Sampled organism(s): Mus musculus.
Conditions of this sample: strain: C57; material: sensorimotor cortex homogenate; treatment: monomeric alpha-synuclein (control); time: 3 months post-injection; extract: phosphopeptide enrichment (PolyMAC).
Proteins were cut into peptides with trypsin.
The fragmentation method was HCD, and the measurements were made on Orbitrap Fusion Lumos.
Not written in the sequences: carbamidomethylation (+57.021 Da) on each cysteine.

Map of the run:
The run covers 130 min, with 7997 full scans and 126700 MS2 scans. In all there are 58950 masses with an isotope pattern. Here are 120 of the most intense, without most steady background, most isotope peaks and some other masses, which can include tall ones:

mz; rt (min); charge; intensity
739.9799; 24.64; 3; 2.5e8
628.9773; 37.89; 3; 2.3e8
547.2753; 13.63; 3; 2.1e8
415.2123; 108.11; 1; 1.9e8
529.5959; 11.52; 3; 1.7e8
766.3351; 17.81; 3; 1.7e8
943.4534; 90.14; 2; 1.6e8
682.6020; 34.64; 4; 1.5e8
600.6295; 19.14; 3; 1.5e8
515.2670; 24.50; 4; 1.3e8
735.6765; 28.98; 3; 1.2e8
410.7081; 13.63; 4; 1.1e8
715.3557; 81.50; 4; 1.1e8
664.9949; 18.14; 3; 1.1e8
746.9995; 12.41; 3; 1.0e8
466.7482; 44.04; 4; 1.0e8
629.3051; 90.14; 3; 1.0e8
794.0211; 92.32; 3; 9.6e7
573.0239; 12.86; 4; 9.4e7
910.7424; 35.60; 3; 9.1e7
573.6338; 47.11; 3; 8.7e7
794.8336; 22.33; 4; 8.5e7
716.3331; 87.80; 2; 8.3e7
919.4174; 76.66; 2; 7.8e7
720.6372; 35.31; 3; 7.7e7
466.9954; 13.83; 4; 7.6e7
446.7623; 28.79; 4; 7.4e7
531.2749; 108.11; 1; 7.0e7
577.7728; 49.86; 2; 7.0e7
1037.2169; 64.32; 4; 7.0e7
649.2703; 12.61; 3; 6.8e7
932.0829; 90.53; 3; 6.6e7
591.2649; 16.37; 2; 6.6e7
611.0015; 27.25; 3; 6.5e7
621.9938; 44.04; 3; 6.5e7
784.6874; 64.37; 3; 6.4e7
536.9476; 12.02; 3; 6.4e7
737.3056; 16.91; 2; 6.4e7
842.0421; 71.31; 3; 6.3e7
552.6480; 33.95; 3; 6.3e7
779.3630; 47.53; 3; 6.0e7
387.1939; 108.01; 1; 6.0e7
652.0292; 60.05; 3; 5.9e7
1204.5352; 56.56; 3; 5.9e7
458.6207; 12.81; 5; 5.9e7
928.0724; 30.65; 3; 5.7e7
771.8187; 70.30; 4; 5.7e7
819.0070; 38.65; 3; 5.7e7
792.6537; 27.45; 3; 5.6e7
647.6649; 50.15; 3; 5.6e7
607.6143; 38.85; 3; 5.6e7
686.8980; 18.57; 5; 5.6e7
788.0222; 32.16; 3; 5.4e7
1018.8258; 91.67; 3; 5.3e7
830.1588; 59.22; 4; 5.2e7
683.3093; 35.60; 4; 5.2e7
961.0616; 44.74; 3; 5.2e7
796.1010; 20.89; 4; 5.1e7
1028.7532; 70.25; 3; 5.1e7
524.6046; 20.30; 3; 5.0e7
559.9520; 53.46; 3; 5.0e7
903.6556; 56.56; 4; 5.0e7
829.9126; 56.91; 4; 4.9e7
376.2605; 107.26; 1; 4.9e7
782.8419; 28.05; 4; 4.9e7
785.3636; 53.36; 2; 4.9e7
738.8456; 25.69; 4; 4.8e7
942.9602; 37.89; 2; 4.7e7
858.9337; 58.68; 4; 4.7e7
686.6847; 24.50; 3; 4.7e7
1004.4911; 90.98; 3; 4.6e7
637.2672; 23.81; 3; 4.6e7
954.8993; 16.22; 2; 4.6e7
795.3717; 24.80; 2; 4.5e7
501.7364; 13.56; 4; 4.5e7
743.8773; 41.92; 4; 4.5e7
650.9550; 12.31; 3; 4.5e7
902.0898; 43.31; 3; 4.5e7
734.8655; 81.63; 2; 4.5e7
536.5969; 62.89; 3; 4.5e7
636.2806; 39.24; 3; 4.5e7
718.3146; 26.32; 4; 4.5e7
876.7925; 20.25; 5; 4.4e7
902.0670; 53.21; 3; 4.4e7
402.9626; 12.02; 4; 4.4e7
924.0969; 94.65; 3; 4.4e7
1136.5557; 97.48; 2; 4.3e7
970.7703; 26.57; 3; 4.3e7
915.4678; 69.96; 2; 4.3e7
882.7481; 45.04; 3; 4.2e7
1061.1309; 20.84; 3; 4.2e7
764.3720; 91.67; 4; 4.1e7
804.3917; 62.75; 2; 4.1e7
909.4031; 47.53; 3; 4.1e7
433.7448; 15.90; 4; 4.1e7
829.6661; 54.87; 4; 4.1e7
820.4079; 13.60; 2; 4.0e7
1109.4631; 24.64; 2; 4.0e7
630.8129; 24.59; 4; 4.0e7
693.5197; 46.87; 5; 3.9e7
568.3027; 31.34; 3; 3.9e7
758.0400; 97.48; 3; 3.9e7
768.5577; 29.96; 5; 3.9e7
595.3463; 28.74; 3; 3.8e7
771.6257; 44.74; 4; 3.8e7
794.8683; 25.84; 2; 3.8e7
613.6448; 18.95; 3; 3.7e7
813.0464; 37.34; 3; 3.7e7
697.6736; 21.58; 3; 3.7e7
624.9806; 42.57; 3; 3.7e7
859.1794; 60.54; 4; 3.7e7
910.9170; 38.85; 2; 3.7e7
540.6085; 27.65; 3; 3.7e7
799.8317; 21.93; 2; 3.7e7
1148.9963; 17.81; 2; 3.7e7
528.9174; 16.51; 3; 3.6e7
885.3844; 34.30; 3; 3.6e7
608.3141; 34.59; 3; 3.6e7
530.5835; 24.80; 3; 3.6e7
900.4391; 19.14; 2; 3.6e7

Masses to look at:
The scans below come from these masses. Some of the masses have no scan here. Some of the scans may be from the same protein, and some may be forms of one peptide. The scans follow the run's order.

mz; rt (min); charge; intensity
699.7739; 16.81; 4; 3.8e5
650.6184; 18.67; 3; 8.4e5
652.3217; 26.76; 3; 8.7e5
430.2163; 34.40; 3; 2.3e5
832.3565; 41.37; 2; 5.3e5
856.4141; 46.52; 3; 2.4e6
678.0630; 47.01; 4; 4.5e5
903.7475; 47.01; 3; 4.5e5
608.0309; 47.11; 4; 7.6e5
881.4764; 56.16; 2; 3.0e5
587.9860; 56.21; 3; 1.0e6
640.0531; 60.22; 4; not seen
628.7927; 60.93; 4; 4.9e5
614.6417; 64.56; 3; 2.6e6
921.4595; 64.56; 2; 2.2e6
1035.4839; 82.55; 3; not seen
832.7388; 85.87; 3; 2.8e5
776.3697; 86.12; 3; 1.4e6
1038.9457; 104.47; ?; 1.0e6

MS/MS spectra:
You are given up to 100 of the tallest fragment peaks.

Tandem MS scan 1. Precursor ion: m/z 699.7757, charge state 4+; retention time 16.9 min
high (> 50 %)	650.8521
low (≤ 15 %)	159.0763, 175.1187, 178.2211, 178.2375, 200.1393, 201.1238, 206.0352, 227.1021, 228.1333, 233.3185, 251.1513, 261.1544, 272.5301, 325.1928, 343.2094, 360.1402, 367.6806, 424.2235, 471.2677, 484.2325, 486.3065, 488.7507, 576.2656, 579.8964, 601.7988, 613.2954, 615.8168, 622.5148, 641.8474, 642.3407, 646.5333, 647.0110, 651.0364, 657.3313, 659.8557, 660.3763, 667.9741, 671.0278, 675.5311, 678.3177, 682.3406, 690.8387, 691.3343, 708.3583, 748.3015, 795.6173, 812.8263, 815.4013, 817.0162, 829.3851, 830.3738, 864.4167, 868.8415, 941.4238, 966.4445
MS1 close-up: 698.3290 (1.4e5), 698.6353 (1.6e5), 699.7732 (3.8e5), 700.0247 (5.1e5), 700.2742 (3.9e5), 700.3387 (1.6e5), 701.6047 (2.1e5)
Candidate sequences:
* LHRIET(ph)DEES(ph)CDNAHGDADQPAR - near certain, 99%
From: Remodeling and spacing factor 1 (Rsf1, E9PWW9)
Fragment annotation: y1 = 175.1187, b2 = 251.1513, b5++ = 325.1928, y3 = 343.2094, b7-H3PO4++ = 424.2235, y4 = 471.2677, b8-H3PO4++ = 488.7507, y11++ = 576.2656, y6 = 657.3313, y14-H3PO4++ = 748.3015, y15-H3PO4++ = 812.8263, y8 = 829.3851, y9 = 966.4445

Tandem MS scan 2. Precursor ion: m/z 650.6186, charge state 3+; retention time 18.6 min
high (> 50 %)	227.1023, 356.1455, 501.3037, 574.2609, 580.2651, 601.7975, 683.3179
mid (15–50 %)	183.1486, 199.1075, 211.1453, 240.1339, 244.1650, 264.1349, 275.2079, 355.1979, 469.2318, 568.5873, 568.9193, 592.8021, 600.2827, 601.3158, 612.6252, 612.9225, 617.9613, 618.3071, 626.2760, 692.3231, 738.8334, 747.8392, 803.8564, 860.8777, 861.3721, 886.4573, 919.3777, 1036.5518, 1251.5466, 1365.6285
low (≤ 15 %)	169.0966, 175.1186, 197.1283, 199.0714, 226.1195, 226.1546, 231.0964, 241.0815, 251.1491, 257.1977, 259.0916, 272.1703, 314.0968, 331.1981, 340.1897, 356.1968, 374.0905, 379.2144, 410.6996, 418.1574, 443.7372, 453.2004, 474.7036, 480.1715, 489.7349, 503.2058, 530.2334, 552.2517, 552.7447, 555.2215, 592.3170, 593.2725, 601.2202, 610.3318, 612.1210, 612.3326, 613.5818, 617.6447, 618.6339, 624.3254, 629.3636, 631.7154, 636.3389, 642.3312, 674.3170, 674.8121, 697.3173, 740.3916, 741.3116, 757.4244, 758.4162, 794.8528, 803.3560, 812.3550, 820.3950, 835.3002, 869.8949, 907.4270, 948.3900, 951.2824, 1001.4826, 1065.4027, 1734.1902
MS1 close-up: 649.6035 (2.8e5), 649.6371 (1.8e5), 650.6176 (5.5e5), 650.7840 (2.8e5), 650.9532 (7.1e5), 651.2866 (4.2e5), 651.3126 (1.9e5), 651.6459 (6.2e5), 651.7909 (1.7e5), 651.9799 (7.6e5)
Candidate sequences:
* LPEEPSS(ph)EDEQQPEKK - very likely, 90%
* LPEEPS(ph)SEDEQQPEKK - long shot, 5%
From: Intersectin-1 (Itsn1, Q9Z0R4)
Fragment annotation, taking the likeliest candidate: a2 = 183.1486, b2 = 211.1453, y2-H2O = 257.1977, y2 = 275.2079, b3 = 340.1897, int. PEK = 355.1979, int. PEE = 356.1455, y6++ = 379.2144, y7++ = 443.7372, int. PEEP = 453.2004, b4 = 469.2318, y4 = 501.3037, y10-H3PO4++ = 600.2827, y5-NH3 = 612.3326, y15+++ = 612.9225, parent-H3PO4+++ = 617.9613, y5 = 629.3636, y12-H3PO4++ = 692.3231, y6-NH3 = 740.3916, y12++ = 741.3116, y6 = 757.4244, y15-H3PO4++ = 869.8949, y7 = 886.4573, y8 = 1001.4826

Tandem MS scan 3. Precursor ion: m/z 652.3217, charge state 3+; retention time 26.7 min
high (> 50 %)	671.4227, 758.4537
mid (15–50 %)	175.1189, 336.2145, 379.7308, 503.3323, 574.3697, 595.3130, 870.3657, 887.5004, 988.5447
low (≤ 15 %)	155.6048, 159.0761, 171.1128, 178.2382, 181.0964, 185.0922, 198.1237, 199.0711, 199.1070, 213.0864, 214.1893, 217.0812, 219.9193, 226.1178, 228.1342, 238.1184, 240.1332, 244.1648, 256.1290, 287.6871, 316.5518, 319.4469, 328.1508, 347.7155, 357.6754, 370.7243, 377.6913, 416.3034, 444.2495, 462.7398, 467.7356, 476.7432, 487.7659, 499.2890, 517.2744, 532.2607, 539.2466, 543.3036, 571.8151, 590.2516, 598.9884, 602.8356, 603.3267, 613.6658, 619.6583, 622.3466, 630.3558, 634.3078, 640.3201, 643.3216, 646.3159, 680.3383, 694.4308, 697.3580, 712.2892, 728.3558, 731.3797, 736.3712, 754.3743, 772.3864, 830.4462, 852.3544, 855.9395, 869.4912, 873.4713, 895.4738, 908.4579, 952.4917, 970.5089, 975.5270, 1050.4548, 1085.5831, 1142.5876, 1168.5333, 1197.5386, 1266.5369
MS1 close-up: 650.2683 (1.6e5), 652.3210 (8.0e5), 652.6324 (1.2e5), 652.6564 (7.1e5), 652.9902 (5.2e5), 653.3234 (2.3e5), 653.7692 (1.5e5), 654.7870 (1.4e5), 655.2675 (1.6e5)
Candidate sequences:
* KS(ph)TSIDTGPTESPASLKR - toss-up, 60%
* KSTS(ph)IDTGPTESPASLKR - long shot, 30%
* KST(ph)SIDTGPTESPASLKR - long shot, 10%
From: Intersectin-1 (Itsn1, Q9Z0R4)
Fragment annotation, taking the likeliest candidate: int. TG = 159.0761, int. PT-CO = 171.1128, y1 = 175.1189, int. PT-H2O = 181.0964, int. SP = 185.0922, b2-H3PO4 = 198.1237, int. DT-H2O = 199.0711, int. PT = 199.1070, int. DT = 217.0812, int. TGP-H2O = 238.1184, int. TGP = 256.1290, y5++ = 287.6871, int. PTE = 328.1508, y6++ = 336.2145, y7-H2O++ = 370.7243, y7++ = 379.7308, y3 = 416.3034, y8++ = 444.2495, b5-H3PO4 = 499.2890, y4 = 503.3323, y10++ = 543.3036, y11++ = 571.8151, y5 = 574.3697, b11-H2O++ = 590.2516, parent-H3PO4+++ = 619.6583, y12++ = 622.3466, parent-H2O+++ = 646.3159, y6 = 671.4227, b6 = 712.2892, y7 = 758.4537, b8-H3PO4 = 772.3864, b8-H2O = 852.3544, y8-H2O = 869.4912, b8 = 870.3657, y8 = 887.5004, y9 = 988.5447, b10-H2O = 1050.4548, b12-H2O = 1266.5369

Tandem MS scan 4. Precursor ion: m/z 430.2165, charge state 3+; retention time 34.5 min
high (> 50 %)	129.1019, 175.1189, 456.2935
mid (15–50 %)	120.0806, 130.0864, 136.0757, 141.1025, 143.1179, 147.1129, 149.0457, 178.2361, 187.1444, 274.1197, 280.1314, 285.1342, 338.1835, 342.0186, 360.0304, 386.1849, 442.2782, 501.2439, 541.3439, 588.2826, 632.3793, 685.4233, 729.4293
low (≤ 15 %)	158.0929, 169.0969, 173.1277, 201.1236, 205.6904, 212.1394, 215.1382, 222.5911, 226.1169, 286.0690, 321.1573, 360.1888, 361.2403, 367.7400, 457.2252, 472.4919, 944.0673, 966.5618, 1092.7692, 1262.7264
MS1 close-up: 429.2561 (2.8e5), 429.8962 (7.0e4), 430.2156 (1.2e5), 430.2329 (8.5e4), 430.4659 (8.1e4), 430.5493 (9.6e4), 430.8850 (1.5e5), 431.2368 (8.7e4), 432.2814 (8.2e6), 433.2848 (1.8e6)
Candidate sequences:
* FHTITTSYYR - near certain, 99%
From: Ras-related protein Rab-10 (Rab10, P61027)
Fragment annotation: imm(F) = 120.0806, imm(Y) = 136.0757, y1-NH3 = 158.0929, y1 = 175.1189, b2 = 285.1342, y2-NH3 = 321.1573, y2 = 338.1835, b3 = 386.1849, y3 = 501.2439, y4 = 588.2826

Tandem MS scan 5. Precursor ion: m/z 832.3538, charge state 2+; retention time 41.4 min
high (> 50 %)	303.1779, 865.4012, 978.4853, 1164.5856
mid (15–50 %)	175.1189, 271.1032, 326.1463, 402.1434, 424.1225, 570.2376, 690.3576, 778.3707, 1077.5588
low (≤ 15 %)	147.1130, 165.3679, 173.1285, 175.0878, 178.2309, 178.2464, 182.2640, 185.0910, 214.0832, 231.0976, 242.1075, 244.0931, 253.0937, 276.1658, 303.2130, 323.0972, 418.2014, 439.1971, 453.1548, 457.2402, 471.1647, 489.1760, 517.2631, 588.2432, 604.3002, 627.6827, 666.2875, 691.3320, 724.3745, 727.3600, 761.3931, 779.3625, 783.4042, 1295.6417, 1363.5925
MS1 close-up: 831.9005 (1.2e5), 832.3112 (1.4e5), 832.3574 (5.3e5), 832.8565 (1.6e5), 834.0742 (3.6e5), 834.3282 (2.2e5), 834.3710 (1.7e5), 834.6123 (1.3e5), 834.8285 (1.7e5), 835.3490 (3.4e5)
Candidate sequences:
* SGS(ph)GMSVISSSSVDQR - likely, 65%
* S(ph)GSGMSVISSSSVDQR - long shot, 35%
From: Intersectin-1 (Itsn1, Q9Z0R4)
Fragment annotation, taking the likeliest candidate: y1 = 175.1189, b3-H3PO4 = 214.0832, int. DQ = 244.0931, b4-H3PO4 = 271.1032, y2 = 303.1779, b5-H3PO4 = 402.1434, y3 = 418.2014, b6-H3PO4 = 489.1760, y4 = 517.2631, b7-H3PO4 = 588.2432, y5 = 604.3002, y6 = 691.3320, y7 = 778.3707, y8 = 865.4012, y9 = 978.4853, y10 = 1077.5588, y11 = 1164.5856, y12 = 1295.6417

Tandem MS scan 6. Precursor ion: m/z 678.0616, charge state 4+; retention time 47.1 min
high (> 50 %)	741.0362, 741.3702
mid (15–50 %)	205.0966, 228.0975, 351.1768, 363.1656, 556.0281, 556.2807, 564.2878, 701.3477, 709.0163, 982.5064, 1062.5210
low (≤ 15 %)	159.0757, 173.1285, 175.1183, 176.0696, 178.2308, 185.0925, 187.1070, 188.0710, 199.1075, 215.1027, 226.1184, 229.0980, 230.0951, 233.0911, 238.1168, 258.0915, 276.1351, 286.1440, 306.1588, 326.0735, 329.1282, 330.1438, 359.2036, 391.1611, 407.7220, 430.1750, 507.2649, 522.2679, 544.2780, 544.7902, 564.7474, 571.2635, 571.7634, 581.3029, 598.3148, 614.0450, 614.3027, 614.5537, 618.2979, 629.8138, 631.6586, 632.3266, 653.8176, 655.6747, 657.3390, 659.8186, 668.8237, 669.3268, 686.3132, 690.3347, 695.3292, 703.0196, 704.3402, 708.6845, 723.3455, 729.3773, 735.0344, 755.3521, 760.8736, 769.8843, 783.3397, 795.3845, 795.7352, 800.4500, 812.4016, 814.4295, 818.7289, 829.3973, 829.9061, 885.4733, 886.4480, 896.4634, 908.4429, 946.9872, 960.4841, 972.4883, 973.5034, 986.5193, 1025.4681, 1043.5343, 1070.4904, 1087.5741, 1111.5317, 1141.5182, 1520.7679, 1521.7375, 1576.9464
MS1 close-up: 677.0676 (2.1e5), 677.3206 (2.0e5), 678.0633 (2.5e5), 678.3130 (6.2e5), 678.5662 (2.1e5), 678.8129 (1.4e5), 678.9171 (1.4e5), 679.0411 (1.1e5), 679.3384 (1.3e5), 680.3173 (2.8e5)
Candidate sequences:
* SAS(ph)YPCATPRPGAPETTALHGGFQR - very likely, 95%
From: Autophagy-related protein 9A (Atg9a, Q68FE2)
Fragment annotation: b2 = 159.0757, y1 = 175.1183, int. PGA = 226.1184, b3-H3PO4 = 228.0975, b3 = 326.0735, int. PCA = 329.1282, y6++ = 351.1768, b4-H3PO4 = 391.1611, y7++ = 407.7220, int. PCAT = 430.1750, y4 = 507.2649, y10++ = 544.2780, y5 = 564.2878, y18+++ = 631.6586, y12++ = 657.3390, y6 = 701.3477, y20+++ = 708.6845, y20+++ isotope = 709.0163, y21+++ = 741.0362, y21+++ isotope = 741.3702, y15-H2O++ = 760.8736, y15++ = 769.8843, y22+++ = 795.3845, y7 = 814.4295, y8 = 885.4733, y17++ = 896.4634, y18++ = 946.9872, y19-H2O++ = 973.5034, y19++ = 982.5064, y9 = 986.5193, y20++ = 1062.5210, y10 = 1087.5741, y15-H2O = 1520.7679, y15-NH3 = 1521.7375

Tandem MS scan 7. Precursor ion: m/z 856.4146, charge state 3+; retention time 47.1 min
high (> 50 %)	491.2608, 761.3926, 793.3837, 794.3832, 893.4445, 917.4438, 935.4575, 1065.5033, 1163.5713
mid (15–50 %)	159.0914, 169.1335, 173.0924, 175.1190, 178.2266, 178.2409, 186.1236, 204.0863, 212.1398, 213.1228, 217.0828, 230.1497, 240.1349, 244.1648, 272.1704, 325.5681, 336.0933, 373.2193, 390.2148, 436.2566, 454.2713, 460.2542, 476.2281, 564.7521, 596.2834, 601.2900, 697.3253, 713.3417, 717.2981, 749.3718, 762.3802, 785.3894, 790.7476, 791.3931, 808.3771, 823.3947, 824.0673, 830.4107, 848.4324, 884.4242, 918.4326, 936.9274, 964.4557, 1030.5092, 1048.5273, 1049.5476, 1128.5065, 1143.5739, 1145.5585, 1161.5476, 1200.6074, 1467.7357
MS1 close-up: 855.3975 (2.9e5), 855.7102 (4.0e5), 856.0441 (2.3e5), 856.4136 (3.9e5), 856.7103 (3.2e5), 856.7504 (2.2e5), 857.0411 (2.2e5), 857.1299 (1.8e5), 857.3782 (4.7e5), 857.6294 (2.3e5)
Candidate sequences:
* KTPVKEPNS(ph)ENVDISSGGGVTGWK at M+1 - likely, 65%
* KT(ph)PVKEPNSENVDISSGGGVTGWK at M+1 - long shot, 20%
From: Ras-related protein Rab-10 (Rab10, P61027)
Fragment annotation, taking the likeliest candidate: imm(W) = 159.0914, b2-H2O = 212.1398, b2-NH3 = 213.1228, b2 = 230.1497, y3 = 390.2148, y4 = 491.2608, y8 = 761.3926, y9-H2O = 830.4107, y9 = 848.4324, y10-H2O = 917.4438, y10-NH3 = 918.4326, y10 = 935.4575, y12-H2O = 1145.5585, y12 = 1163.5713

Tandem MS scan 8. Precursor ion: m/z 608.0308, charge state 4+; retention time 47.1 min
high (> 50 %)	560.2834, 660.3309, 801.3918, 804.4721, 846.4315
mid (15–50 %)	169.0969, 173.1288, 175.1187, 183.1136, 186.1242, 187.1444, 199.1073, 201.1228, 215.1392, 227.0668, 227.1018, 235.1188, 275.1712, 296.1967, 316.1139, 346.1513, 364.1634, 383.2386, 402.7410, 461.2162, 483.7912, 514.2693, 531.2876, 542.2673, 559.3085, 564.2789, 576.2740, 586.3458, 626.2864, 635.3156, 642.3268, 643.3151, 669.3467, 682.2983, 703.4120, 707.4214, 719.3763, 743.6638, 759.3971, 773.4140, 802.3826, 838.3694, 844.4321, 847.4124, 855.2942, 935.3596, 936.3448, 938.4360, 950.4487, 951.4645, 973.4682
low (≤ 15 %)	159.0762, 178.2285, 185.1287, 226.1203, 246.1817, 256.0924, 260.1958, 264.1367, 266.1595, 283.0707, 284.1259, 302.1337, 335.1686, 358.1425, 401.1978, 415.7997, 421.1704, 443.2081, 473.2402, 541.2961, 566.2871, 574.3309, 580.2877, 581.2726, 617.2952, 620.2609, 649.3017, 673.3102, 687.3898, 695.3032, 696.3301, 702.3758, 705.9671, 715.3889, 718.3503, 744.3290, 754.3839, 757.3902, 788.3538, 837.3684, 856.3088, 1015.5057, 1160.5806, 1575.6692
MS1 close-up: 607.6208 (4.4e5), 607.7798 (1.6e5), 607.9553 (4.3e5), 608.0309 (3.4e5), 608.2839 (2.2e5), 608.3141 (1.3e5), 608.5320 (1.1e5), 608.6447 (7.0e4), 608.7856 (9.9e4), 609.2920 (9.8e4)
Candidate sequences:
* HPEPVPEEGS(ph)EDELPPQVHKV - very likely, 90%
From: Autophagy-related protein 9A (Atg9a, Q68FE2)
Fragment annotation: b2 = 235.1188, y2 = 246.1817, b3-H2O = 346.1513, b3 = 364.1634, y3 = 383.2386, y7++ = 402.7410, b4-H2O = 443.2081, b4 = 461.2162, b5-H2O = 542.2673, b5 = 560.2834, y6 = 707.4214, y7 = 804.4721

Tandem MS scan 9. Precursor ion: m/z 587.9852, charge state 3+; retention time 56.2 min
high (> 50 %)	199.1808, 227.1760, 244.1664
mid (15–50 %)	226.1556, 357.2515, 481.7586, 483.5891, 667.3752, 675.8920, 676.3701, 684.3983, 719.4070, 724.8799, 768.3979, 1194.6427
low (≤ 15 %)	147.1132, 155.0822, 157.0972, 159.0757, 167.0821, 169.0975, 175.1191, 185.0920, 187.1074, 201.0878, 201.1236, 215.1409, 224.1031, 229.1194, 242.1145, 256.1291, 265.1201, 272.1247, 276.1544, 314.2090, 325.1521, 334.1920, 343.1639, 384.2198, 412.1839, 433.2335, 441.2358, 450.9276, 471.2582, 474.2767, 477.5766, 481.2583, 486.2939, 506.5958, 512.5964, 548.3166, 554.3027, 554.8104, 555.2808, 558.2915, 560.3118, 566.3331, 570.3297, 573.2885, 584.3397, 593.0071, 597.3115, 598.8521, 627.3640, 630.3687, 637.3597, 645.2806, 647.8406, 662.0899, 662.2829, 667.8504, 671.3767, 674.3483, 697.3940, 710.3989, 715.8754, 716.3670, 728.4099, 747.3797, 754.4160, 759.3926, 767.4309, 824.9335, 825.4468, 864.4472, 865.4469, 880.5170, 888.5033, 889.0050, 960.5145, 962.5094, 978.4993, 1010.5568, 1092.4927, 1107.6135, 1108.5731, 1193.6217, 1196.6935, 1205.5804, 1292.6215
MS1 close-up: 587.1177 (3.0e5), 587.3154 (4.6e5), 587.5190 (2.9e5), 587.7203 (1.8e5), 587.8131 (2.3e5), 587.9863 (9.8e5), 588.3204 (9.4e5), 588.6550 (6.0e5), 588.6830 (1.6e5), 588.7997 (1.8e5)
Candidate sequences:
* LLSPGTSKIT(ph)PTELPK - near certain, 99%
From: Intersectin-1 (Itsn1, Q9Z0R4)
Fragment annotation: y1 = 147.1132, int. PG = 155.0822, int. SP-CO = 157.0972, int. GT = 159.0757, int. SP-H2O = 167.0821, int. SP = 185.0920, a2 = 199.1808, int. LS = 201.1236, int. SPG-H2O = 224.1031, y2-H2O = 226.1556, b2 = 227.1760, int. SPG = 242.1145, y2 = 244.1664, int. PGT = 256.1291, b3 = 314.2090, y6-NH3++ = 334.1920, int. SPGT = 343.1639, y3 = 357.2515, b8-NH3++ = 384.2198, int. PTEL = 441.2358, int. PGTSK = 471.2582, y13+++ = 483.5891, y4 = 486.2939, y14+++ = 512.5964, int. PGTSKI = 584.3397, y10++ = 597.3115, y11-H3PO4++ = 598.8521, y12-H3PO4++ = 627.3640, y11++ = 647.8406, y6-NH3 = 667.3752, y13-H3PO4++ = 675.8920, y6 = 684.3983, y13-H2O++ = 715.8754, y13-NH3++ = 716.3670, y14-H3PO4++ = 719.4070, y13++ = 724.8799, y14-H2O++ = 759.3926, b8-NH3 = 767.4309, y14++ = 768.3979, y15++ = 824.9335, b9-NH3 = 880.5170, y8 = 978.4993, y10 = 1193.6217, y11-H3PO4 = 1196.6935

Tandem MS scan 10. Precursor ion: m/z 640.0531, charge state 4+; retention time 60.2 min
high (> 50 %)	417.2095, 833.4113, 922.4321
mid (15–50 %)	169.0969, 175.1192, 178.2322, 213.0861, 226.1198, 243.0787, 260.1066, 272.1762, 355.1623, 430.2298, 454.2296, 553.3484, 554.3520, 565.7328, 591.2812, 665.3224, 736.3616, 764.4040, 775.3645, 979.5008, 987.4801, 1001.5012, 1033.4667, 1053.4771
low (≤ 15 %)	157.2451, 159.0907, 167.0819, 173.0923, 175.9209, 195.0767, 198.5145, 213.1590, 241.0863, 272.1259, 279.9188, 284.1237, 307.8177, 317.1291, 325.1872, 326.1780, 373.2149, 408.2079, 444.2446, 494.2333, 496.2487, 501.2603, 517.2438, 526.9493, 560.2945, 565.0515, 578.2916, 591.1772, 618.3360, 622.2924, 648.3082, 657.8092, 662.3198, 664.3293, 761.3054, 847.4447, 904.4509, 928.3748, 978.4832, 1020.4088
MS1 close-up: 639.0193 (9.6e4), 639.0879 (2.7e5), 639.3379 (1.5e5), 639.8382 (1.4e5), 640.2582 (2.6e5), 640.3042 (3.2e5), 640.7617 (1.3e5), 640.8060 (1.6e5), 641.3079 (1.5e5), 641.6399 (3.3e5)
Candidate sequences:
* AAETVPDLPS(ph)PPTEAPAPASNTSTR - likely, 65%
* AAET(ph)VPDLPSPPTEAPAPASNTSTR - long shot, 20%
From: TOM1-like protein 2 (Tom1l2, Q5SRX1)
Fragment annotation, taking the likeliest candidate: y1 = 175.1192, b3 = 272.1259, b4-H2O = 355.1623, y8-H2O++ = 408.2079, y8++ = 417.2095, b5-H2O = 454.2296, y10++ = 501.2603, y5 = 578.2916, y24++++ = 622.2924, y6 = 665.3224, y7 = 736.3616, y8 = 833.4113, y9 = 904.4509, y10 = 1001.5012

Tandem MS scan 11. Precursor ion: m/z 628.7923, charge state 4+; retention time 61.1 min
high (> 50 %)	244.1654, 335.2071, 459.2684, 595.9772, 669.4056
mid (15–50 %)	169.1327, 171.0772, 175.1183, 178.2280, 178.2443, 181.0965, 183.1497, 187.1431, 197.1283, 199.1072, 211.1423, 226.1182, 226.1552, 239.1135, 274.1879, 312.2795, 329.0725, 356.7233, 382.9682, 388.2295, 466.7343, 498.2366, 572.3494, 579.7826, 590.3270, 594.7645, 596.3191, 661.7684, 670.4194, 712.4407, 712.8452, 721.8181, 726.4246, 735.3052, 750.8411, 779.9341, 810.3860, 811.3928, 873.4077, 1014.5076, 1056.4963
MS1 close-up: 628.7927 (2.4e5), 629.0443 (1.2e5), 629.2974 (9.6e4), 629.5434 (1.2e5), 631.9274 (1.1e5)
Candidate sequences:
* KS(ph)SGDGPDLRDNFESTGPLANVR - toss-up, 50%
* KSS(ph)GDGPDLRDNFESTGPLANVR - long shot, 35%
From: Nitric oxide synthase 1 (Nos1, Q9Z0J4)
Fragment annotation, taking the likeliest candidate: y1 = 175.1183, y2 = 274.1879, y6++ = 335.2071, y3 = 388.2295, y4 = 459.2684, y5 = 572.3494, b12++ = 661.7684, y6 = 669.4056, y7 = 726.4246, b13++ = 735.3052, b14-H3PO4++ = 750.8411, y20-H2O++ = 1056.4963

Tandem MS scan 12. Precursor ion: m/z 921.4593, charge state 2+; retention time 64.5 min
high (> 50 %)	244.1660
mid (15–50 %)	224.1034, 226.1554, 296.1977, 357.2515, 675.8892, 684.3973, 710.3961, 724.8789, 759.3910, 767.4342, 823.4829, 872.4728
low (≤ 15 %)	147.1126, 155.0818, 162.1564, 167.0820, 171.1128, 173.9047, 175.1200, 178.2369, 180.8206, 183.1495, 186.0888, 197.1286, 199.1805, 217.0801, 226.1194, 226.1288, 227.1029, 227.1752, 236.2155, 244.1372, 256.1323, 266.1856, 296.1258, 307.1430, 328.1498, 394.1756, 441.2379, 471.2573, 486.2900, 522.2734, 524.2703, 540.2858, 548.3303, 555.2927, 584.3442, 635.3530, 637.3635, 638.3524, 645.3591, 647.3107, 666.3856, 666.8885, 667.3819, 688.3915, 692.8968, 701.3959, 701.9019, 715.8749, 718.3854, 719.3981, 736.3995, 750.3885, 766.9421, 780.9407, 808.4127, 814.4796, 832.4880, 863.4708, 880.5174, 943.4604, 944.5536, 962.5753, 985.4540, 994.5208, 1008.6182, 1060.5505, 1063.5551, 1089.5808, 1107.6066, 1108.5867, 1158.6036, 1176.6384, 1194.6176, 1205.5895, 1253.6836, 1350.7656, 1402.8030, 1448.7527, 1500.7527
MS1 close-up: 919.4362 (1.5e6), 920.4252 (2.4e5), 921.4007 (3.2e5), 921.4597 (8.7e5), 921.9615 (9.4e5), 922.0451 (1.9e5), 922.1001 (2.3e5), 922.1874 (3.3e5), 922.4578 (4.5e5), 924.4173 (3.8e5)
Against scan 9, this peptide measures about 79.97 Da heavier. Shared peaks include scan 9's b2, y1, y2, y3, y4, y6 and y13++. Moved by the same mass: scan 9's b3 to 394.1756.
Candidate sequences:
* LLS(ph)PGTSKIT(ph)PTELPK - near certain, 99%
From: Intersectin-1 (Itsn1, Q9Z0R4)
Fragment annotation: y1 = 147.1126, int. PG = 155.0818, a2 = 199.1805, y2-H2O = 226.1554, b2 = 227.1752, y2 = 244.1660, int. PGT = 256.1323, b3-H3PO4 = 296.1977, int. PTE = 328.1498, y3 = 357.2515, b3 = 394.1756, int. PTEL = 441.2379, int. PGTSK = 471.2573, y4 = 486.2900, y10-H3PO4++ = 548.3303, int. PGTSKI = 584.3442, b7-H3PO4 = 638.3524, y6-H2O = 666.3856, y13-H3PO4++ = 675.8892, y6 = 684.3973, y13-H2O++ = 715.8749, y13++ = 724.8789, y14-H3PO4++ = 759.3910, y7-H3PO4 = 767.4342, parent-H3PO4++ = 872.4728, y8-H3PO4 = 880.5174, y9-H3PO4 = 1008.6182, b10-H3PO4 = 1060.5505, y9-NH3 = 1089.5808, y13-H3PO4 = 1350.7656, y13 = 1448.7527, b14-H3PO4 = 1500.7527

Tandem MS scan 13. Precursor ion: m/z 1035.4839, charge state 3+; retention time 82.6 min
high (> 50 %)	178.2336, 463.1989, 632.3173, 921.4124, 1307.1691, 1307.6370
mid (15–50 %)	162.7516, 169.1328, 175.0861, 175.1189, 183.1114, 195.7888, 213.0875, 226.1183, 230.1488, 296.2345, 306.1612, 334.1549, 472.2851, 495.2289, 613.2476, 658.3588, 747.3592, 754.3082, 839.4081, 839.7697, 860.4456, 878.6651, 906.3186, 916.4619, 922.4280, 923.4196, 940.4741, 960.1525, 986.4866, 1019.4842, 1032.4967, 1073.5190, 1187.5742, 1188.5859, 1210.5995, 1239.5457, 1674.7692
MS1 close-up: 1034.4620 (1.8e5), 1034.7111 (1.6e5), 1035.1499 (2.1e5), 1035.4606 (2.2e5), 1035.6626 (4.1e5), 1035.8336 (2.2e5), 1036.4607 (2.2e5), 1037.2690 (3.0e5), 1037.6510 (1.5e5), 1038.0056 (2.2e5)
Candidate sequences: no peptide assigned

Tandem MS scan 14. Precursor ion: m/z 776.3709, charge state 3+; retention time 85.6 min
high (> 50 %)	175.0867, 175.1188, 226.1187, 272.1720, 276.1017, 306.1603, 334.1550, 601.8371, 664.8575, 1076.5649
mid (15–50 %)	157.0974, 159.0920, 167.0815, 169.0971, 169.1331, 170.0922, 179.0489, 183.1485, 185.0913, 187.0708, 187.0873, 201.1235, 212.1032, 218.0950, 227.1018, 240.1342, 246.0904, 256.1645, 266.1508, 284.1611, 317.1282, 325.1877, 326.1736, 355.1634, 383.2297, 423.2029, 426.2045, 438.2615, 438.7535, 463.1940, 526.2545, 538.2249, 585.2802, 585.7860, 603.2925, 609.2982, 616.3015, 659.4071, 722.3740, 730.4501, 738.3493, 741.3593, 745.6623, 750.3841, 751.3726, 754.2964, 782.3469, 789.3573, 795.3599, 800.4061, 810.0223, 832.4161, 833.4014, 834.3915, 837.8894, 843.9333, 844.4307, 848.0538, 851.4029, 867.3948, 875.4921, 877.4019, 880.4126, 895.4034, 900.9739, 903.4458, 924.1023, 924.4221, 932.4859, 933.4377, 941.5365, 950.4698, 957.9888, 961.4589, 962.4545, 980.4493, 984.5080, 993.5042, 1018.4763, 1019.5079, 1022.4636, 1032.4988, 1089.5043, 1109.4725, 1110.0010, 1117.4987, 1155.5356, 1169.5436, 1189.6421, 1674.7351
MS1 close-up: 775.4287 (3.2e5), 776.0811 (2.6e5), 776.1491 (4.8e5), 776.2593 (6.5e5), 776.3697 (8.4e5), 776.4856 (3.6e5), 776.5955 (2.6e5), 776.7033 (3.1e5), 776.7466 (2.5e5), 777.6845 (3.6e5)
Candidate sequences:
* EHAGSLPGPWGSRGSEVT(ph)GLPR - likely, 70%
* EHAGSLPGPWGSRGS(ph)EVTGLPR - long shot, 10%
* EHAGS(ph)LPGPWGSRGSEVTGLPR - long shot, 5%
* EHAGSLPGPWGS(ph)RGSEVTGLPR - long shot, 5%
From: AKNA domain containing 1 (Aknad1, E9Q8N6)
Fragment annotation, taking the likeliest candidate: imm(W) = 159.0920, y1 = 175.1188, y2 = 272.1720, y7++ = 426.2045, y6 = 722.3740, y13++ = 741.3593, y7-H2O = 833.4014, y7-NH3 = 834.3915, y7 = 851.4029, b10 = 1032.4988, b11 = 1089.5043

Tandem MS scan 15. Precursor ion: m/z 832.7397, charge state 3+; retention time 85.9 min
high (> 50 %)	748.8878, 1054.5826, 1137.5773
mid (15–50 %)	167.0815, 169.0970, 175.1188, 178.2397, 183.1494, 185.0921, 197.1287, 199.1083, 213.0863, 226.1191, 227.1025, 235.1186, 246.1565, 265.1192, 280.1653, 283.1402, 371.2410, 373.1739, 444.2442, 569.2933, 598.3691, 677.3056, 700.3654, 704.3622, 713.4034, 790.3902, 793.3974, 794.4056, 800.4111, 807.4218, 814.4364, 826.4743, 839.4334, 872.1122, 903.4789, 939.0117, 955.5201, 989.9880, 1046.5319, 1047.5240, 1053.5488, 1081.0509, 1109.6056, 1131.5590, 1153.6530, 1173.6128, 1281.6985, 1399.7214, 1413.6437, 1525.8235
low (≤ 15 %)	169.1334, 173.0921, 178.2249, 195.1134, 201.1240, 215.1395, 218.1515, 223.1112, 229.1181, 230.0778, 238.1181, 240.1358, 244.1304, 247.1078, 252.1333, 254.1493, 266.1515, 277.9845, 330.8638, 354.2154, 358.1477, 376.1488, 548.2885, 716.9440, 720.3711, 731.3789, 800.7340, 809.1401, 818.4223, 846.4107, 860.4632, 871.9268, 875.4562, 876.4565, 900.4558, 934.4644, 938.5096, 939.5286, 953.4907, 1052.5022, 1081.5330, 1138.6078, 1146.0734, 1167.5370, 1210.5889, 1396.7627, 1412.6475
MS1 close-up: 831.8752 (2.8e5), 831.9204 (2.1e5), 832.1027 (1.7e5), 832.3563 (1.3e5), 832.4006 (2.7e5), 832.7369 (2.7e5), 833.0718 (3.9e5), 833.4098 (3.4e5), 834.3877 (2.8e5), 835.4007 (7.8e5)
Candidate sequences:
* EYTEAS(ph)PLEDKVVELDNIPVR - very likely, 95%
From: Intermembrane lipid transfer protein VPS13A (Vps13a, Q5H8C4)
Fragment annotation: y1 = 175.1188, a2 = 265.1192, y3-NH3 = 354.2154, y3 = 371.2410, int. EDK = 373.1739, b3-H2O = 376.1488, y5 = 598.3691, y6 = 713.4034, y7 = 826.4743, y8-NH3 = 938.5096, y8 = 955.5201, y19-H3PO4++ = 1053.5488, y9 = 1054.5826, y10 = 1153.6530, y12 = 1396.7627, y13 = 1525.8235

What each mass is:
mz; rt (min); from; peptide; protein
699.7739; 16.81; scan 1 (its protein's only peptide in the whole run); LHRIET(ph)DEES(ph)CDNAHGDADQPAR; Rsf1 (rests on one peptide)
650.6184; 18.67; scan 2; LPEEPSS(ph)EDEQQPEKK (site uncertain); Itsn1
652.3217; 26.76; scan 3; KS(ph)TSIDTGPTESPASLKR (site uncertain); Itsn1
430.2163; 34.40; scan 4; FHTITTSYYR; Rab10
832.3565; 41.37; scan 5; SGS(ph)GMSVISSSSVDQR (site uncertain); Itsn1
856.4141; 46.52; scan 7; KTPVKEPNS(ph)ENVDISSGGGVTGWK at M+1 (site uncertain); Rab10
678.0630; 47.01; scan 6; SAS(ph)YPCATPRPGAPETTALHGGFQR; Atg9a
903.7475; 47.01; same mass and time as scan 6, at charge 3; SAS(ph)YPCATPRPGAPETTALHGGFQR; Atg9a
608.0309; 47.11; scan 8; HPEPVPEEGS(ph)EDELPPQVHKV; Atg9a
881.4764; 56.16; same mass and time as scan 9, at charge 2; LLSPGTSKIT(ph)PTELPK; Itsn1
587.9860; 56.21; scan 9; LLSPGTSKIT(ph)PTELPK; Itsn1
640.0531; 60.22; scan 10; AAETVPDLPS(ph)PPTEAPAPASNTSTR (site uncertain); Tom1l2
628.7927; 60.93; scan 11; KS(ph)SGDGPDLRDNFESTGPLANVR (site uncertain); Nos1
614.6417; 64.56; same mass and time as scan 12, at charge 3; LLS(ph)PGTSKIT(ph)PTELPK; Itsn1
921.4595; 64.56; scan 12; LLS(ph)PGTSKIT(ph)PTELPK; Itsn1
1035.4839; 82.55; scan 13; not assigned; -
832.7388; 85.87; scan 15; EYTEAS(ph)PLEDKVVELDNIPVR; Vps13a
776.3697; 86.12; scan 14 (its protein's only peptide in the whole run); EHAGSLPGPWGSRGSEVT(ph)GLPR (site uncertain); Aknad1 (rests on one peptide)
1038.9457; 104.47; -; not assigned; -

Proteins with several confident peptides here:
- Scans 2, 3, 5, 9 and 12: 4 peptides of Intersectin-1 (Itsn1, Q9Z0R4). These scans cover residues 313-344, 968-985 and 1128-1143 of its 1714 residues.
- Scans 4 and 7: 2 peptides of Ras-related protein Rab-10 (Rab10, P61027). These scans cover residues 71-80 and 173-196 of its 200 residues.
- Scans 6 and 8: 2 peptides of Autophagy-related protein 9A (Atg9a, Q68FE2). These scans cover residues 759-783 and 819-839 of its 839 residues.